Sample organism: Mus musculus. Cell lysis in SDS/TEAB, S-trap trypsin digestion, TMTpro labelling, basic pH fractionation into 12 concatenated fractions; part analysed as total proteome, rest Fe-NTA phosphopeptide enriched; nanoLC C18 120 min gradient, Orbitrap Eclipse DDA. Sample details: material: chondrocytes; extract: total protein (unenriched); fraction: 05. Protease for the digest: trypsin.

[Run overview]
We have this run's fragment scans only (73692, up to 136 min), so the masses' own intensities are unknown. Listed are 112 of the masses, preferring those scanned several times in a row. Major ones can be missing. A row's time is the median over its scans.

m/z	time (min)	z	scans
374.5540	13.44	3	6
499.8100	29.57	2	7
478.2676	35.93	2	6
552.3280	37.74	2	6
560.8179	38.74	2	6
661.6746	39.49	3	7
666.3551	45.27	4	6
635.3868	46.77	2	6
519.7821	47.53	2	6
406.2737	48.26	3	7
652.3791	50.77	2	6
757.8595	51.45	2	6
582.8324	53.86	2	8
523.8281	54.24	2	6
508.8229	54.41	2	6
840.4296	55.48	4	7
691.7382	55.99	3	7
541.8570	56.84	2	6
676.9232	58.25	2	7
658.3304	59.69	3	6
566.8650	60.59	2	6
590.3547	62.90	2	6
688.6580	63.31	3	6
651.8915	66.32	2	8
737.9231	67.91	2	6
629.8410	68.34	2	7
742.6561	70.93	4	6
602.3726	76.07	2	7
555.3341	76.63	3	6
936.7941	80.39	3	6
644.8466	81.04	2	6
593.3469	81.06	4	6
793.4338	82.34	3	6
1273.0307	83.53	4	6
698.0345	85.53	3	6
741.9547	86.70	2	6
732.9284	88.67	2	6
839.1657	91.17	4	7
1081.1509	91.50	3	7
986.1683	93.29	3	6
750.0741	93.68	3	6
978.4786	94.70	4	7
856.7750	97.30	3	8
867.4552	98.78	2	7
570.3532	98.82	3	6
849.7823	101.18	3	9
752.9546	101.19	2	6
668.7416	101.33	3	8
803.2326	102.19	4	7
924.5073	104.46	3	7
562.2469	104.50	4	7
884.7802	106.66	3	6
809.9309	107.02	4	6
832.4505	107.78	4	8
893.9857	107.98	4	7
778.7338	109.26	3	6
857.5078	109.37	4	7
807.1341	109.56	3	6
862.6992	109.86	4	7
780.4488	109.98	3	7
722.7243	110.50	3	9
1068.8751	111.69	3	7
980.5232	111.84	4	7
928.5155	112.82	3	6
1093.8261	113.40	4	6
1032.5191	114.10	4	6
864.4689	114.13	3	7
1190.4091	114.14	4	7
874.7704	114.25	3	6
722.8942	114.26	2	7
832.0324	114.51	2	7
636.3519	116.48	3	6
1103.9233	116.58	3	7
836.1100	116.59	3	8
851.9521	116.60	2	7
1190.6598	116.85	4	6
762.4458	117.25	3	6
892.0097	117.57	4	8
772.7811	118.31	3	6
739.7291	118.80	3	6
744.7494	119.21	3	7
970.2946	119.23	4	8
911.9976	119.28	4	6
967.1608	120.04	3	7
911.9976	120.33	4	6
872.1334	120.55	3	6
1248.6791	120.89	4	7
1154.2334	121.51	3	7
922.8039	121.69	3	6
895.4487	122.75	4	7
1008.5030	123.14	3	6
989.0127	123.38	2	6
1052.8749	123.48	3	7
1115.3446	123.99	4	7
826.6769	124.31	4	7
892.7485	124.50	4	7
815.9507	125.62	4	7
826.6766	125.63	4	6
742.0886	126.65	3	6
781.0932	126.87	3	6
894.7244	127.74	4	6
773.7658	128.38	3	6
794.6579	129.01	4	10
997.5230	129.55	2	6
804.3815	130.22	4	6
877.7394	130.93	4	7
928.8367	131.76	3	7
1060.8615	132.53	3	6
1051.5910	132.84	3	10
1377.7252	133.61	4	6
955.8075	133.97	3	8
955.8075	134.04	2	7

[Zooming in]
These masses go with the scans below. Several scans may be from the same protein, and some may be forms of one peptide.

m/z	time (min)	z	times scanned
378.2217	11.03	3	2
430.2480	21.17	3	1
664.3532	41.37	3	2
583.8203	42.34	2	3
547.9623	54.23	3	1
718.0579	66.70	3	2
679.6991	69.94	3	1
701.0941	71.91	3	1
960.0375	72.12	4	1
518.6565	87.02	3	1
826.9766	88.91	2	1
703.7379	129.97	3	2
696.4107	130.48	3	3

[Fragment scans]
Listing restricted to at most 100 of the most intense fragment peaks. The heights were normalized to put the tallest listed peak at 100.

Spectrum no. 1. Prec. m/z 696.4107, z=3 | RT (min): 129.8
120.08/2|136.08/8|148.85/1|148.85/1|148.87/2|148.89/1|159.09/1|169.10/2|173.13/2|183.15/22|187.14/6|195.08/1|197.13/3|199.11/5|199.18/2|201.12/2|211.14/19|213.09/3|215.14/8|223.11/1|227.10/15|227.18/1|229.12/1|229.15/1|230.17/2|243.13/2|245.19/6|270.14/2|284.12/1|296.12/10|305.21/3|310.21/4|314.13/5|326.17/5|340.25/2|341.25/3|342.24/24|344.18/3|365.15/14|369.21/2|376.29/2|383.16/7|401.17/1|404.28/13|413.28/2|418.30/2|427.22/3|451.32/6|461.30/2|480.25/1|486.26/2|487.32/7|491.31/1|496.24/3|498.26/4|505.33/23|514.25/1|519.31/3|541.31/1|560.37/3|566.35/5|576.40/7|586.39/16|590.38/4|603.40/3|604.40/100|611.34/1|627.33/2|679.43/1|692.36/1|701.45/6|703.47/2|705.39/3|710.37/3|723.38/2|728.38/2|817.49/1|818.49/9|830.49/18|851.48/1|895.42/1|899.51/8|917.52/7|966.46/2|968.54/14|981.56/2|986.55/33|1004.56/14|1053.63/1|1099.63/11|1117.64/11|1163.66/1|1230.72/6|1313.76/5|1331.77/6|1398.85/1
Ranked matches:
1. (tmtpro)-VTVPESSLITLETAPLL [confident]
Source protein: Transmembrane protein 115 (Tmem115, Q9WUH1)
Assignments: 245.19 = y2, 342.24 = y3, 413.28 = y4, 404.28 = b1, 505.33 = b2, 604.40 = b3, 701.45 = b4, 830.49 = b5, 917.52 = b6, 1004.56 = b7, 1117.64 = b8, 1230.72 = b9, 1331.77 = b10, 227.18 = y2-H2O, 487.32 = b2-H2O, 586.39 = b3-H2O, 899.51 = b6-H2O, 986.55 = b7-H2O, 1099.63 = b8-H2O, 1313.76 = b10-H2O, 376.29 = a1, 576.40 = a3, 169.10 = int. AP, 173.13 = int. TV-CO, 183.15 = int. PL-CO, 187.14 = int. IT-CO, 197.13 = int. VP, 199.11 = int. PE-CO, 201.12 = int. TV, 211.14 = int. PL, 215.14 = int. IT, 227.10 = int. PE, 243.13 = int. LE, 270.14 = int. TAP, 296.12 = int. PES-H2O, 314.13 = int. PES, 326.17 = int. VPE, 344.18 = int. TLE, 401.17 = int. PESS, 427.22 = int. TVPE, 514.25 = int. PESSL, 627.33 = int. PESSLI, 305.21 = cleaved tag

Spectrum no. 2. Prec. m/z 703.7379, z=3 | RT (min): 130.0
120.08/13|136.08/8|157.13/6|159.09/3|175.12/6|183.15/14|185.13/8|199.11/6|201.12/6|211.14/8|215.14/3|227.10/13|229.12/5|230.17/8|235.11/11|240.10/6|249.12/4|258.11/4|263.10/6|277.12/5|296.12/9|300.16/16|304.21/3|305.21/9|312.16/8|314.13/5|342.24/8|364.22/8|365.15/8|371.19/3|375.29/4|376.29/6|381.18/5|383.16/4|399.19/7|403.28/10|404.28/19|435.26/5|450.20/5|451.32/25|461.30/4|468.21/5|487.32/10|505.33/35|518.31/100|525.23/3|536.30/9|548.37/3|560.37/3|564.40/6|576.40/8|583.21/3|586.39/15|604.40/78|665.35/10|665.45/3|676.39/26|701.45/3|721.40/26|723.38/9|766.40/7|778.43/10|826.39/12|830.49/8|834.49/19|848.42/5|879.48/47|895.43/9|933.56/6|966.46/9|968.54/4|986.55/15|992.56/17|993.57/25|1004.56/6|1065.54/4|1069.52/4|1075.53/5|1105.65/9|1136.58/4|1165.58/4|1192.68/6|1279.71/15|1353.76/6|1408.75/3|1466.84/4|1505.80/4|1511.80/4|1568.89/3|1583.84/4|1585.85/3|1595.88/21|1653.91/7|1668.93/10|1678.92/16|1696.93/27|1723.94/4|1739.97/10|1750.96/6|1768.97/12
Relative to scan 1, this peptide measures about 21.98 Da heavier. Recurring here: that scan's b1, b2, b3, b4, b5, b7 and y3.
Ranked matches:
1. (tmtpro)-VTVPESSLITLETAPLL, carrying a sodium ion in place of a proton (+21.982 Da) at an undetermined site [probable]
Source protein: Transmembrane protein 115 (Tmem115, Q9WUH1)
Assignments: 342.24 = y3, 665.35 = y6, 778.43 = y7, 879.48 = y8, 992.56 = y9, 1105.65 = y10, 1192.68 = y11, 1279.71 = y12, 1408.75 = y13, 1505.80 = y14, 404.28 = b1, 505.33 = b2, 604.40 = b3, 701.45 = b4, 830.49 = b5, 1004.56 = b7, 1595.88 = b12, 1696.93 = b13, 487.32 = b2-H2O, 586.39 = b3-H2O, 986.55 = b7-H2O, 1678.92 = b13-H2O, 376.29 = a1, 576.40 = a3, 1668.93 = a13, 296.12 = int. PES-H2O, 314.13 = int. PES, 305.21 = cleaved tag

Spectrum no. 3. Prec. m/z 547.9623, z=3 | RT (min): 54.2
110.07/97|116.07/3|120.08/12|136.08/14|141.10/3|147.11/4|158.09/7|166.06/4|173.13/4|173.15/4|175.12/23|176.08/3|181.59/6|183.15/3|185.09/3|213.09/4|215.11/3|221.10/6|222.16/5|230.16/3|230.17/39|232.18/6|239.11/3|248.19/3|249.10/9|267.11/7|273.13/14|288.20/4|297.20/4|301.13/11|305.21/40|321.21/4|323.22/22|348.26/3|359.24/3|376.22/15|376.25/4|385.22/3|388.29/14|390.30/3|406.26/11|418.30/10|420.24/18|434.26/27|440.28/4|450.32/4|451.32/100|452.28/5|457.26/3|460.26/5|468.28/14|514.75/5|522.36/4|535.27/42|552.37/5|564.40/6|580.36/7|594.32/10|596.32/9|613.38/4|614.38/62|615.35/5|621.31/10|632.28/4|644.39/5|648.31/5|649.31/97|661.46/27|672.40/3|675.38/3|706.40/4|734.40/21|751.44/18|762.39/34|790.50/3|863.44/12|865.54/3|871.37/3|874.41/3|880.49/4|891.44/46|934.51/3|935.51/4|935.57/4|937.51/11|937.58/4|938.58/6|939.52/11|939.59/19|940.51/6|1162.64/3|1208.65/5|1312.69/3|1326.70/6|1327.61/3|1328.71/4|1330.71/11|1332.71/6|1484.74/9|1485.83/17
Ranked matches:
1. (tmtpro)-DDNLEHYK(tmtpro) [confident]
Source protein: Prolyl endopeptidase FAP (Fap, P97321)
Assignments: 451.32 = y1, 614.38 = y2, 751.44 = y3, 376.22 = y3^2, 880.49 = y4, 420.24 = b1, 535.27 = b2, 649.31 = b3, 762.39 = b4, 891.44 = b5, 514.75 = b6^2, 632.28 = b3-NH3, 874.41 = b5-NH3, 621.31 = a3, 734.40 = a4, 863.44 = a5, 239.11 = int. EH-CO, 249.10 = int. EH-H2O, 267.11 = int. EH, 273.13 = int. HY-CO, 301.13 = int. HY, 110.07 = H immonium, 136.08 = Y immonium, 305.21 = cleaved tag

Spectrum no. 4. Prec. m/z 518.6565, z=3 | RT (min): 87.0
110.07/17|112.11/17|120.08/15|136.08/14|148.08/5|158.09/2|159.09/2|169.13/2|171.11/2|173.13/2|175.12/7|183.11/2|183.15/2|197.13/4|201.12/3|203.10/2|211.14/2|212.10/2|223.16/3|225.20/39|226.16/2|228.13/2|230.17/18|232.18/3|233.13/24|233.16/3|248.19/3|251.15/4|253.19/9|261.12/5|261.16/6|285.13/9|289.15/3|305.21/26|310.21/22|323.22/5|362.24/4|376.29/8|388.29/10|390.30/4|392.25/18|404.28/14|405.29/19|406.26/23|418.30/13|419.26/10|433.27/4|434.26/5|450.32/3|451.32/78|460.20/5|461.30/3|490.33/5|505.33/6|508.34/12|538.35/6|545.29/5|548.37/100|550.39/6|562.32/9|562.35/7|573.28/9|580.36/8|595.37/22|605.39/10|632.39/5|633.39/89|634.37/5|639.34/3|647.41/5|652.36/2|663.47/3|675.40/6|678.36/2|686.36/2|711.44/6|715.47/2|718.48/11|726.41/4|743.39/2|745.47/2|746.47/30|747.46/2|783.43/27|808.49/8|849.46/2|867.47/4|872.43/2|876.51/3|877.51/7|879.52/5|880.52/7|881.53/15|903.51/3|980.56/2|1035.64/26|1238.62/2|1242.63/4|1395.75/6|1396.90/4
Ranked matches:
1. (tmtpro)-TINIPYPK(tmtpro) [confident]
Source protein: Prolyl endopeptidase FAP (Fap, P97321)
Assignments: 451.32 = y1, 226.16 = y1^2, 548.37 = y2, 711.44 = y3, 808.49 = y4, 406.26 = b1, 633.39 = b3, 746.47 = b4, 605.39 = a3, 718.48 = a4, 136.08 = Y immonium, 305.21 = cleaved tag

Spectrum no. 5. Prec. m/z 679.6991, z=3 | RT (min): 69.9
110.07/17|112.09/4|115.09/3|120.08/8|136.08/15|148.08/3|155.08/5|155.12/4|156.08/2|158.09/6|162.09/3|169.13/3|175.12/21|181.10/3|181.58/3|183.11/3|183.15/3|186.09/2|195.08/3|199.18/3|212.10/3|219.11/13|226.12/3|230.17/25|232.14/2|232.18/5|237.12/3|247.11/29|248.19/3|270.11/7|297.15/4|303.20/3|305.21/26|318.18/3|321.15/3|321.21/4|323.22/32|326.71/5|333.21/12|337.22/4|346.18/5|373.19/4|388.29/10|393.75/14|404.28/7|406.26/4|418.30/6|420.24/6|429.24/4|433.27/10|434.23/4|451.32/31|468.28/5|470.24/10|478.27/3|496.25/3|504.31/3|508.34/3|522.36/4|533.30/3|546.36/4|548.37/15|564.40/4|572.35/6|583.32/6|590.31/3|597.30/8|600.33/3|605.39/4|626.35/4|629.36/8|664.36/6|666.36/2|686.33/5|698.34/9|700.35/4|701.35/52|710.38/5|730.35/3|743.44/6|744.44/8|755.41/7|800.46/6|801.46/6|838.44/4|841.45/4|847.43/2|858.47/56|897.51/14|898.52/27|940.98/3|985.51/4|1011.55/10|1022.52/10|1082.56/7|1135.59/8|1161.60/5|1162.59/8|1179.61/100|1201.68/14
Ranked matches:
1. (tmtpro)-QRPGDPPFQITYTGR [confident]
Source protein: Prolyl endopeptidase FAP (Fap, P97321)
Assignments: 175.12 = y1, 232.14 = y2, 496.25 = y4, 597.30 = y5, 710.38 = y6, 838.44 = y7, 985.51 = y8, 1082.56 = y9, 1179.61 = y10, 590.31 = y10^2, 433.27 = b1, 743.44 = b4, 858.47 = b5, 478.27 = b6^2, 600.33 = b8^2, 664.36 = b9^2, 158.09 = y1-NH3, 1161.60 = y10-H2O, 1162.59 = y10-NH3, 572.35 = b2-NH3, 841.45 = b5-NH3, 270.11 = int. PGD, 373.19 = int. PFQ, 470.24 = int. PPFQ, 583.32 = int. PPFQI, 112.09 = R-NH3 immonium, 120.08 = F immonium, 136.08 = Y immonium, 305.21 = cleaved tag

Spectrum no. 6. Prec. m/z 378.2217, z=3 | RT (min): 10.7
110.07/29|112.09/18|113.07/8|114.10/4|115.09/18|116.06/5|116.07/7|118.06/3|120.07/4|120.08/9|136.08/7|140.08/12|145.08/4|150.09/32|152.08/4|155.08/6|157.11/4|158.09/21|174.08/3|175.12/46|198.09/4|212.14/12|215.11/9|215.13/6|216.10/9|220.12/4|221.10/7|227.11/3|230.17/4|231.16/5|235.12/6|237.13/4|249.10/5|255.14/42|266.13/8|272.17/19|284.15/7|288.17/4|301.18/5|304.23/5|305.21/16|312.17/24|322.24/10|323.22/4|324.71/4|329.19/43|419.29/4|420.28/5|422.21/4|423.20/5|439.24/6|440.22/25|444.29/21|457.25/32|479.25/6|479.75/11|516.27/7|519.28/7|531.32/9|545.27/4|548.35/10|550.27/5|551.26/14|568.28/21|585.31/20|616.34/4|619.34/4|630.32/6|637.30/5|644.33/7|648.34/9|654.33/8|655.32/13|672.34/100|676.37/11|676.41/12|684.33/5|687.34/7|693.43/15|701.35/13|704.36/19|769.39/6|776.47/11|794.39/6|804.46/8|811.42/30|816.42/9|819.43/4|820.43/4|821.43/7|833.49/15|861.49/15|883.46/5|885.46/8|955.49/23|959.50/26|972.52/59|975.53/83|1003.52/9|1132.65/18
Ranked matches:
1. (tmtpro)-RSQQGPR [confident]
Source protein: Eukaryotic translation initiation factor 4 gamma 1 (Eif4g1, Q6NZJ6)
Assignments: 175.12 = y1, 272.17 = y2, 329.19 = y3, 457.25 = y4, 585.31 = y5, 672.34 = y6, 231.16 = b1^2, 548.35 = b2, 676.41 = b3, 804.46 = b4, 861.49 = b5, 157.11 = y1-H2O, 158.09 = y1-NH3, 255.14 = y2-NH3, 312.17 = y3-NH3, 439.24 = y4-H2O, 440.22 = y4-NH3, 568.28 = y5-NH3, 654.33 = y6-H2O, 655.32 = y6-NH3, 531.32 = b2-NH3, 776.47 = a4, 833.49 = a5, 1132.65 = p, 112.09 = R-NH3 immonium, 305.21 = cleaved tag

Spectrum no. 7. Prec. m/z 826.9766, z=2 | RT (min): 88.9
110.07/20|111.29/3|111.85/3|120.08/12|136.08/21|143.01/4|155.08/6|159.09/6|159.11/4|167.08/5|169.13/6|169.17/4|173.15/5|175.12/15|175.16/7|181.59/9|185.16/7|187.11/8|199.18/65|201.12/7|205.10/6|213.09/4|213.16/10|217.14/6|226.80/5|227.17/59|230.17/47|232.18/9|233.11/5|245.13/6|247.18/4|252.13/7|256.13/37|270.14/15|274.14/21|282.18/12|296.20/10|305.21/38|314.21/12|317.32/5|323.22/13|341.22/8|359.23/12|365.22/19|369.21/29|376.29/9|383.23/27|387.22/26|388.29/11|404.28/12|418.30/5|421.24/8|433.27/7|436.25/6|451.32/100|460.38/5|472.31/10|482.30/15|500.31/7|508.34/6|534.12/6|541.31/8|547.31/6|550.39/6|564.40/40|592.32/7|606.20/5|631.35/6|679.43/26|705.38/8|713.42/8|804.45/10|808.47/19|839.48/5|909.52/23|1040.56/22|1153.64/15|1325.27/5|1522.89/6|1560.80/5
Ranked matches:
1. IISSVIMTEDIK(tmtpro) [confident]
Source protein: Eukaryotic translation initiation factor 4 gamma 1 (Eif4g1, Q6NZJ6)
Assignments: 451.32 = y1, 564.40 = y2, 679.43 = y3, 808.47 = y4, 909.52 = y5, 1040.56 = y6, 1153.64 = y7, 227.17 = b2, 314.21 = b3, 500.31 = b5, 705.38 = y10-NH3^2, 296.20 = b3-H2O, 383.23 = b4-H2O, 482.30 = b5-H2O, 199.18 = a2, 472.31 = a5, 159.11 = int. SV-CO, 185.16 = int. VI-CO, 187.11 = int. SV, 201.12 = int. IS, 213.16 = int. VI, 217.14 = int. IM-CO, 245.13 = int. IM, 256.13 = int. SSV-H2O, 274.14 = int. SSV, 387.22 = int. ISSV, 305.21 = cleaved tag

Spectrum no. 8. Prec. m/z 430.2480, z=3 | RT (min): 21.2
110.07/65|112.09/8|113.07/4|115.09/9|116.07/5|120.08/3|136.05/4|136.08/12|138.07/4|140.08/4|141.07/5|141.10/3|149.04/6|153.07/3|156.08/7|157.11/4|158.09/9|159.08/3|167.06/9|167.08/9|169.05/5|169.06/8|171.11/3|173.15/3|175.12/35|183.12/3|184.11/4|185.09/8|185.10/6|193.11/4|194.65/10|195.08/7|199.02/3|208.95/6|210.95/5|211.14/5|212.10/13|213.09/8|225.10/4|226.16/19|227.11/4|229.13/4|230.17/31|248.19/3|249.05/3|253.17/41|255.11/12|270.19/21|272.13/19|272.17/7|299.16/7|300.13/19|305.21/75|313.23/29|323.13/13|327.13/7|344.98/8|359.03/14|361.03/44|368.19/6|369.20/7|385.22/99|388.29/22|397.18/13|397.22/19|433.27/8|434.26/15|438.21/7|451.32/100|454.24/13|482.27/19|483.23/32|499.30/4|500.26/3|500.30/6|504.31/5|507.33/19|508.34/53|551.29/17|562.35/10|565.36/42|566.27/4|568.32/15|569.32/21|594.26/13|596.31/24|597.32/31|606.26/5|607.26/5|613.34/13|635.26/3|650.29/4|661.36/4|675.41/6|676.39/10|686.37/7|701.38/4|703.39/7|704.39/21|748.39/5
Ranked matches:
1. IRDPNQGGK(tmtpro) [confident]
Source protein: Eukaryotic translation initiation factor 4 gamma 1 (Eif4g1, Q6NZJ6) (or a close relative)
Assignments: 451.32 = y1, 226.16 = y1^2, 508.34 = y2, 565.36 = y3, 270.19 = b2, 385.22 = b3, 193.11 = b3^2, 482.27 = b4, 596.31 = b5, 675.41 = y4-H2O, 676.39 = y4-NH3, 253.17 = b2-NH3, 368.19 = b3-NH3, 184.11 = b3-H2O^2, 568.32 = a5, 300.13 = int. NQG, 327.13 = int. DPN, 397.18 = int. PNQG, 483.23 = int. RDPN, 112.09 = R-NH3 immonium, 305.21 = cleaved tag

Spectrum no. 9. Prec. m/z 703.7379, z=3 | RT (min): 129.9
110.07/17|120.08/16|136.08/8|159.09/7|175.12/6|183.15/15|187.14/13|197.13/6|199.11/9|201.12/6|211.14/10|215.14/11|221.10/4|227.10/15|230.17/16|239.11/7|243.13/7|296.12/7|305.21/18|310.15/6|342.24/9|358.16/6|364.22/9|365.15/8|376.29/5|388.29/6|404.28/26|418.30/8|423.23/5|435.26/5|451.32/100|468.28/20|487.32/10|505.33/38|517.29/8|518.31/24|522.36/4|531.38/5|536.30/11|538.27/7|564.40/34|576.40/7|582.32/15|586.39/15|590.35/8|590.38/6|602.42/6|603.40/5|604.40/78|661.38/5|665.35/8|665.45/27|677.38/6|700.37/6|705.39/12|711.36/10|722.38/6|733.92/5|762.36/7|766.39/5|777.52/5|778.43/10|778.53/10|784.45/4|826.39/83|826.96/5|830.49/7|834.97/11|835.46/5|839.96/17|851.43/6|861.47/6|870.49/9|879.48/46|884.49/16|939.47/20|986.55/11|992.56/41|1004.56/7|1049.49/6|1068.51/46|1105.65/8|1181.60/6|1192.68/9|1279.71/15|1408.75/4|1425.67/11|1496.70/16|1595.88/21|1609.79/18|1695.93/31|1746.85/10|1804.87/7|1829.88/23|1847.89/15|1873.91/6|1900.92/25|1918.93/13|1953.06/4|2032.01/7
The same precursor as scan 2 and at about the same time. The peaks in common include scan 2's y6, y7, y8, y9, y10, y11, y12 and y13.
Ranked matches:
1. (tmtpro)-VTVPESSLITLETAPLL, carrying a sodium ion in place of a proton (+21.982 Da) at an undetermined site [probable]
Source protein: Transmembrane protein 115 (Tmem115, Q9WUH1)
Assignments: 342.24 = y3, 665.35 = y6, 778.43 = y7, 879.48 = y8, 992.56 = y9, 1105.65 = y10, 1192.68 = y11, 1279.71 = y12, 1408.75 = y13, 404.28 = b1, 505.33 = b2, 604.40 = b3, 830.49 = b5, 1004.56 = b7, 1595.88 = b12, 861.47 = y8-H2O, 487.32 = b2-H2O, 586.39 = b3-H2O, 986.55 = b7-H2O, 376.29 = a1, 576.40 = a3, 305.21 = cleaved tag

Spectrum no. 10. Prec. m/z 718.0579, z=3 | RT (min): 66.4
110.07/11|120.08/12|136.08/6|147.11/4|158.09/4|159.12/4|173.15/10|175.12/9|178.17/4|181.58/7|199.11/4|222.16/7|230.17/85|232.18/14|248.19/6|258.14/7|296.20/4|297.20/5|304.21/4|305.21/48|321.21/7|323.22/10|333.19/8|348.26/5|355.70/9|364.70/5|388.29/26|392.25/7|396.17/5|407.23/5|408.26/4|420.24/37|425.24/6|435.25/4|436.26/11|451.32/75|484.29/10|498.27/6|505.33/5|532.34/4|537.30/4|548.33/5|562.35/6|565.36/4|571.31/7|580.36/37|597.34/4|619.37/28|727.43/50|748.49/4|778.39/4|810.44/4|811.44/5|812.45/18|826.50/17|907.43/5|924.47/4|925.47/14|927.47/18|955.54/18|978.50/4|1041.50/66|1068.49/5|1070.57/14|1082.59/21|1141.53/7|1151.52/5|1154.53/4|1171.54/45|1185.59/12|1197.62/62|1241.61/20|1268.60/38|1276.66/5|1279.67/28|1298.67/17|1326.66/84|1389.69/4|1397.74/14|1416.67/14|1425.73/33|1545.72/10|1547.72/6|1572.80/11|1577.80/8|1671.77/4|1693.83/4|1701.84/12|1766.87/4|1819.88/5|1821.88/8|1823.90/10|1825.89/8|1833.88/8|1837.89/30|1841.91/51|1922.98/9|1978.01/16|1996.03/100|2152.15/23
Ranked matches:
1. (tmtpro)-DK(tmtpro)DDDEVFEK(tmtpro) [confident]
Source protein: Eukaryotic translation initiation factor 4 gamma 1 (Eif4g1, Q6NZJ6)
Assignments: 451.32 = y1, 580.36 = y2, 727.43 = y3, 826.50 = y4, 955.54 = y5, 1070.57 = y6, 1185.59 = y7, 420.24 = b1, 484.29 = b3^2, 1082.59 = b4, 1197.62 = b5, 1326.66 = b6, 1425.73 = b7, 1572.80 = b8, 1701.84 = b9, 562.35 = y2-H2O, 778.39 = b8-NH3^2, 392.25 = a1, 1298.67 = a6, 1397.74 = a7, 2152.15 = p, 120.08 = F immonium, 305.21 = cleaved tag

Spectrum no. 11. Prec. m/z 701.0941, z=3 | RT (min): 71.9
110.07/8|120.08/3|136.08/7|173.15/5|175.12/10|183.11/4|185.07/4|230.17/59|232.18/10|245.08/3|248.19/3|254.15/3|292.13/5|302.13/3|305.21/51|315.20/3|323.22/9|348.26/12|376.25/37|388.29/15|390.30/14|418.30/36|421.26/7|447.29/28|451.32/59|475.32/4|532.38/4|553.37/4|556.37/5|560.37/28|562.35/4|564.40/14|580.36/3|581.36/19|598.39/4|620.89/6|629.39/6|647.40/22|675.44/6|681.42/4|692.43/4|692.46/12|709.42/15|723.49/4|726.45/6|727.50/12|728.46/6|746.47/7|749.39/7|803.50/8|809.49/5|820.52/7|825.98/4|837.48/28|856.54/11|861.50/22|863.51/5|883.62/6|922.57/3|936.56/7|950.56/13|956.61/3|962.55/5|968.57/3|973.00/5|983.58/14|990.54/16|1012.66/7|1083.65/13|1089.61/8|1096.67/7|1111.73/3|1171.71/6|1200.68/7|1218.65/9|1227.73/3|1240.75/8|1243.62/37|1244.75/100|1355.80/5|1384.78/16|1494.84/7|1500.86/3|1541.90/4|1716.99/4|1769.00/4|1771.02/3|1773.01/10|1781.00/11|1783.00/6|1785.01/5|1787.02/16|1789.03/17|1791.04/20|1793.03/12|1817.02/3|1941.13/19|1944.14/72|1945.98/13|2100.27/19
Ranked matches:
1. (tmtpro)-AALSVDEVEK(tmtpro)K(tmtpro) [confident]
Source protein: Eukaryotic translation initiation factor 4 gamma 1 (Eif4g1, Q6NZJ6)
Assignments: 451.32 = y1, 883.62 = y2, 1012.66 = y3, 1111.73 = y4, 556.37 = y4^2, 620.89 = y5^2, 1355.80 = y6, 1541.90 = y8, 863.51 = y10^2, 376.25 = b1, 447.29 = b2, 560.37 = b3, 647.40 = b4, 746.47 = b5, 861.50 = b6, 990.54 = b7, 1089.61 = b8, 1218.65 = b9, 825.98 = b10^2, 629.39 = b4-H2O, 728.46 = b5-H2O, 348.26 = a1, 532.38 = a3, 962.55 = a7, 302.13 = int. SVD, 305.21 = cleaved tag
Likely interfering peptide: (tmtpro)-LYGAQIK(tmtpro) (2+), giving 564.40 = y2, 581.36 = b2, 692.46 = y3, 709.42 = b4, 820.52 = y5, 837.48 = b5, 950.56 = b6, 983.58 = y6

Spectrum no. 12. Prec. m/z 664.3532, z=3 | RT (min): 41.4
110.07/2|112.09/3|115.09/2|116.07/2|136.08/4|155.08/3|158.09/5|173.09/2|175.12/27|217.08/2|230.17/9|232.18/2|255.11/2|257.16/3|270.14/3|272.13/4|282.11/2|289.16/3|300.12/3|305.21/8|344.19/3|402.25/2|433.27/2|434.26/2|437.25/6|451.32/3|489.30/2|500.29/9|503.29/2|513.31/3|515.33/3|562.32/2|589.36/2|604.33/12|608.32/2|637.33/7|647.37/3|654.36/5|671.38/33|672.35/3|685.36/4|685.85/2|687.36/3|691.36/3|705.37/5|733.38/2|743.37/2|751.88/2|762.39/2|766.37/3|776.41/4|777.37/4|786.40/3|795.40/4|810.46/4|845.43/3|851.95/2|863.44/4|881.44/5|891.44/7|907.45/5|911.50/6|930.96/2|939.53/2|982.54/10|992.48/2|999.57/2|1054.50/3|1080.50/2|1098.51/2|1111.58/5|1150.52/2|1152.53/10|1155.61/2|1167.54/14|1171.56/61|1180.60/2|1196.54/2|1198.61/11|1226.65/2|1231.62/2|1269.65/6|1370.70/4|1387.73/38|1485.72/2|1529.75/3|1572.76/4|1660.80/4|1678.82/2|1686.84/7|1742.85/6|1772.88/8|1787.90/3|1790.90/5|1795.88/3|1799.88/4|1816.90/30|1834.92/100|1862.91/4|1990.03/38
Ranked matches:
1. (tmtpro)-PSDTASEATRPATLNR [confident]
Source protein: Eukaryotic translation initiation factor 4 gamma 1 (Eif4g1, Q6NZJ6)
Assignments: 175.12 = y1, 289.16 = y2, 402.25 = y3, 503.29 = y4, 671.38 = y6, 999.57 = y9, 500.29 = y9^2, 608.32 = y11^2, 1387.73 = y13, 751.88 = y14^2, 489.30 = b2, 604.33 = b3, 705.37 = b4, 776.41 = b5, 863.44 = b6, 992.48 = b7, 795.40 = b13^2, 851.95 = b14^2, 158.09 = y1-NH3, 272.13 = y2-NH3, 654.36 = y6-NH3, 810.46 = y7-NH3, 911.50 = y8-NH3, 982.54 = y9-NH3, 1111.58 = y10-NH3, 1198.61 = y11-NH3, 1269.65 = y12-NH3, 1370.70 = y13-NH3, 685.36 = y13-H2O^2, 685.85 = y13-NH3^2, 1485.72 = y14-NH3, 743.37 = y14-NH3^2, 687.36 = b4-H2O, 845.43 = b6-H2O, 786.40 = b13-H2O^2, 270.14 = int. PAT, 112.09 = R-NH3 immonium, 305.21 = cleaved tag

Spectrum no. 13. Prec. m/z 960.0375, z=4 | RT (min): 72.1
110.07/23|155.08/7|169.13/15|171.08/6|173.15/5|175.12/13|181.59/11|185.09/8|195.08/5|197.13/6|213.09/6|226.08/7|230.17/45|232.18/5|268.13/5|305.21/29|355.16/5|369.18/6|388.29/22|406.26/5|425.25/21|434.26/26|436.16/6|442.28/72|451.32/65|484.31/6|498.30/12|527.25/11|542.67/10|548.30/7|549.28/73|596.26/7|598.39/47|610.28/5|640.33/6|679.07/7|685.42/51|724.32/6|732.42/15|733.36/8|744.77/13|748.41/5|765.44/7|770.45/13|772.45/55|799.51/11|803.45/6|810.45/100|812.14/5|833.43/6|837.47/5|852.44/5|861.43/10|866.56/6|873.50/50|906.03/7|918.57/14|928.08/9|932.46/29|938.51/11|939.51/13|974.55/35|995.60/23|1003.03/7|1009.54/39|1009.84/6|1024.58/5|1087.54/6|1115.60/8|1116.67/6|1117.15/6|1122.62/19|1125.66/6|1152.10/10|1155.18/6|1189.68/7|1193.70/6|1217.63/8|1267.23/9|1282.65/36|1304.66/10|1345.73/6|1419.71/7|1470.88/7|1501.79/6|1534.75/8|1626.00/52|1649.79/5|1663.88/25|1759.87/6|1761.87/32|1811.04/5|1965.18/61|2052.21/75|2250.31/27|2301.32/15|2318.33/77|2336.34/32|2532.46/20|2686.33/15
Ranked matches:
1. (tmtpro)-EK(tmtpro)EPTK(tmtpro)PLESPTSPVSNETTSSFK(tmtpro) [confident]
Source protein: A-kinase anchor protein 12 (Akap12, Q9WTQ5)
Assignments: 451.32 = y1, 598.39 = y2, 685.42 = y3, 772.45 = y4, 873.50 = y5, 974.55 = y6, 1217.63 = y8, 1304.66 = y9, 434.26 = b1, 866.56 = b2, 995.60 = b3, 498.30 = b3^2, 1193.70 = b5, 1626.00 = b6, 542.67 = b6^3, 918.57 = b8^2, 1965.18 = b9, 2052.21 = b10, 2250.31 = b12, 1125.66 = b12^2, 812.14 = b14^3, 1267.23 = b15^2, 1117.15 = b12-NH3^2, 406.26 = a1, 527.25 = int. PVSNE, 305.21 = cleaved tag

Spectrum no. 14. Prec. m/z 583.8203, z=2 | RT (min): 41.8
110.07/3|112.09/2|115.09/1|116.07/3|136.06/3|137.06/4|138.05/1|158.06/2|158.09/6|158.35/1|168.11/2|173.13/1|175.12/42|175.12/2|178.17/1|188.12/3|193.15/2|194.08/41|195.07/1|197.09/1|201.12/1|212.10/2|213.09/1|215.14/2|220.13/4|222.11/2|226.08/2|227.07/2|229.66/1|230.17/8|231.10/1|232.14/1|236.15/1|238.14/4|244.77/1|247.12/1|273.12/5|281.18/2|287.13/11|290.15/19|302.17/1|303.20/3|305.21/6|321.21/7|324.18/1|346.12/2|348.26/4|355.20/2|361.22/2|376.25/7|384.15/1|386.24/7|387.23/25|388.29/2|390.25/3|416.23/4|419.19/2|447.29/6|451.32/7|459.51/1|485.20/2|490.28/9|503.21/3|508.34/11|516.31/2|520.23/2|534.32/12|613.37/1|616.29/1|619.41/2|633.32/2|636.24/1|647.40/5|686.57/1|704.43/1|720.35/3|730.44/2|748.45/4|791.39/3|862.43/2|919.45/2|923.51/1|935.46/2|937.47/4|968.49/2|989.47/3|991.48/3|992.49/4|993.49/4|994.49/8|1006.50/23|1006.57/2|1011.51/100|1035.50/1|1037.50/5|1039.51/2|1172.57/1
Ranked matches:
1. (tmtpro)-AASLTEDR [confident]
Source protein: Eukaryotic translation initiation factor 4 gamma 1 (Eif4g1, Q6NZJ6)
Assignments: 175.12 = y1, 290.15 = y2, 419.19 = y3, 520.23 = y4, 633.32 = y5, 720.35 = y6, 791.39 = y7, 376.25 = b1, 447.29 = b2, 534.32 = b3, 647.40 = b4, 748.45 = b5, 158.09 = y1-NH3, 273.12 = y2-NH3, 503.21 = y4-NH3, 616.29 = y5-NH3, 516.31 = b3-H2O, 730.44 = b5-H2O, 348.26 = a1, 619.41 = a4, 302.17 = int. SLT, 346.12 = int. TED, 112.09 = R-NH3 immonium, 305.21 = cleaved tag

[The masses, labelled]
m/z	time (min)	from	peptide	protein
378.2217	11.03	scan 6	(tmtpro)-RSQQGPR	Eif4g1
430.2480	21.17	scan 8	IRDPNQGGK(tmtpro)	Eif4g1 (or a close relative)
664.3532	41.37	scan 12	(tmtpro)-PSDTASEATRPATLNR	Eif4g1
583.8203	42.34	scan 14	(tmtpro)-AASLTEDR	Eif4g1
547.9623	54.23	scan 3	(tmtpro)-DDNLEHYK(tmtpro)	Fap
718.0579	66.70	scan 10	(tmtpro)-DK(tmtpro)DDDEVFEK(tmtpro)	Eif4g1
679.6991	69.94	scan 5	(tmtpro)-QRPGDPPFQITYTGR	Fap
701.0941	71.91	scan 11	(tmtpro)-AALSVDEVEK(tmtpro)K(tmtpro)	Eif4g1
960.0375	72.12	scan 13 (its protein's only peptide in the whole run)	(tmtpro)-EK(tmtpro)EPTK(tmtpro)PLESPTSPVSNETTSSFK(tmtpro)	Akap12 (rests on one peptide)
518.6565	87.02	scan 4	(tmtpro)-TINIPYPK(tmtpro)	Fap
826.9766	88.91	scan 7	IISSVIMTEDIK(tmtpro)	Eif4g1
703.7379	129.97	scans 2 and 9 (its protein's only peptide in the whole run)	(tmtpro)-VTVPESSLITLETAPLL, carrying a sodium ion in place of a proton (+21.982 Da) at an undetermined site	Tmem115 (rests on one peptide)
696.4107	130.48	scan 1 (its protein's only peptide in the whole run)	(tmtpro)-VTVPESSLITLETAPLL	Tmem115 (rests on one peptide)

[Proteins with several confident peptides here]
- Scans 3, 4 and 5: 3 peptides of Prolyl endopeptidase FAP (Fap, P97321). These scans cover residues 174-188, 247-254 and 671-678 of its 761 residues.
- Scans 6, 7, 8, 10, 11, 12 and 14: 7 peptides of Eukaryotic translation initiation factor 4 gamma 1 (Eif4g1, Q6NZJ6). These scans cover residues 189-197, 707-713, 719-730, 858-867, 1109-1124, 1209-1216 and 1235-1245 of its 1600 residues. 1 of the peptides could also come from a close relative.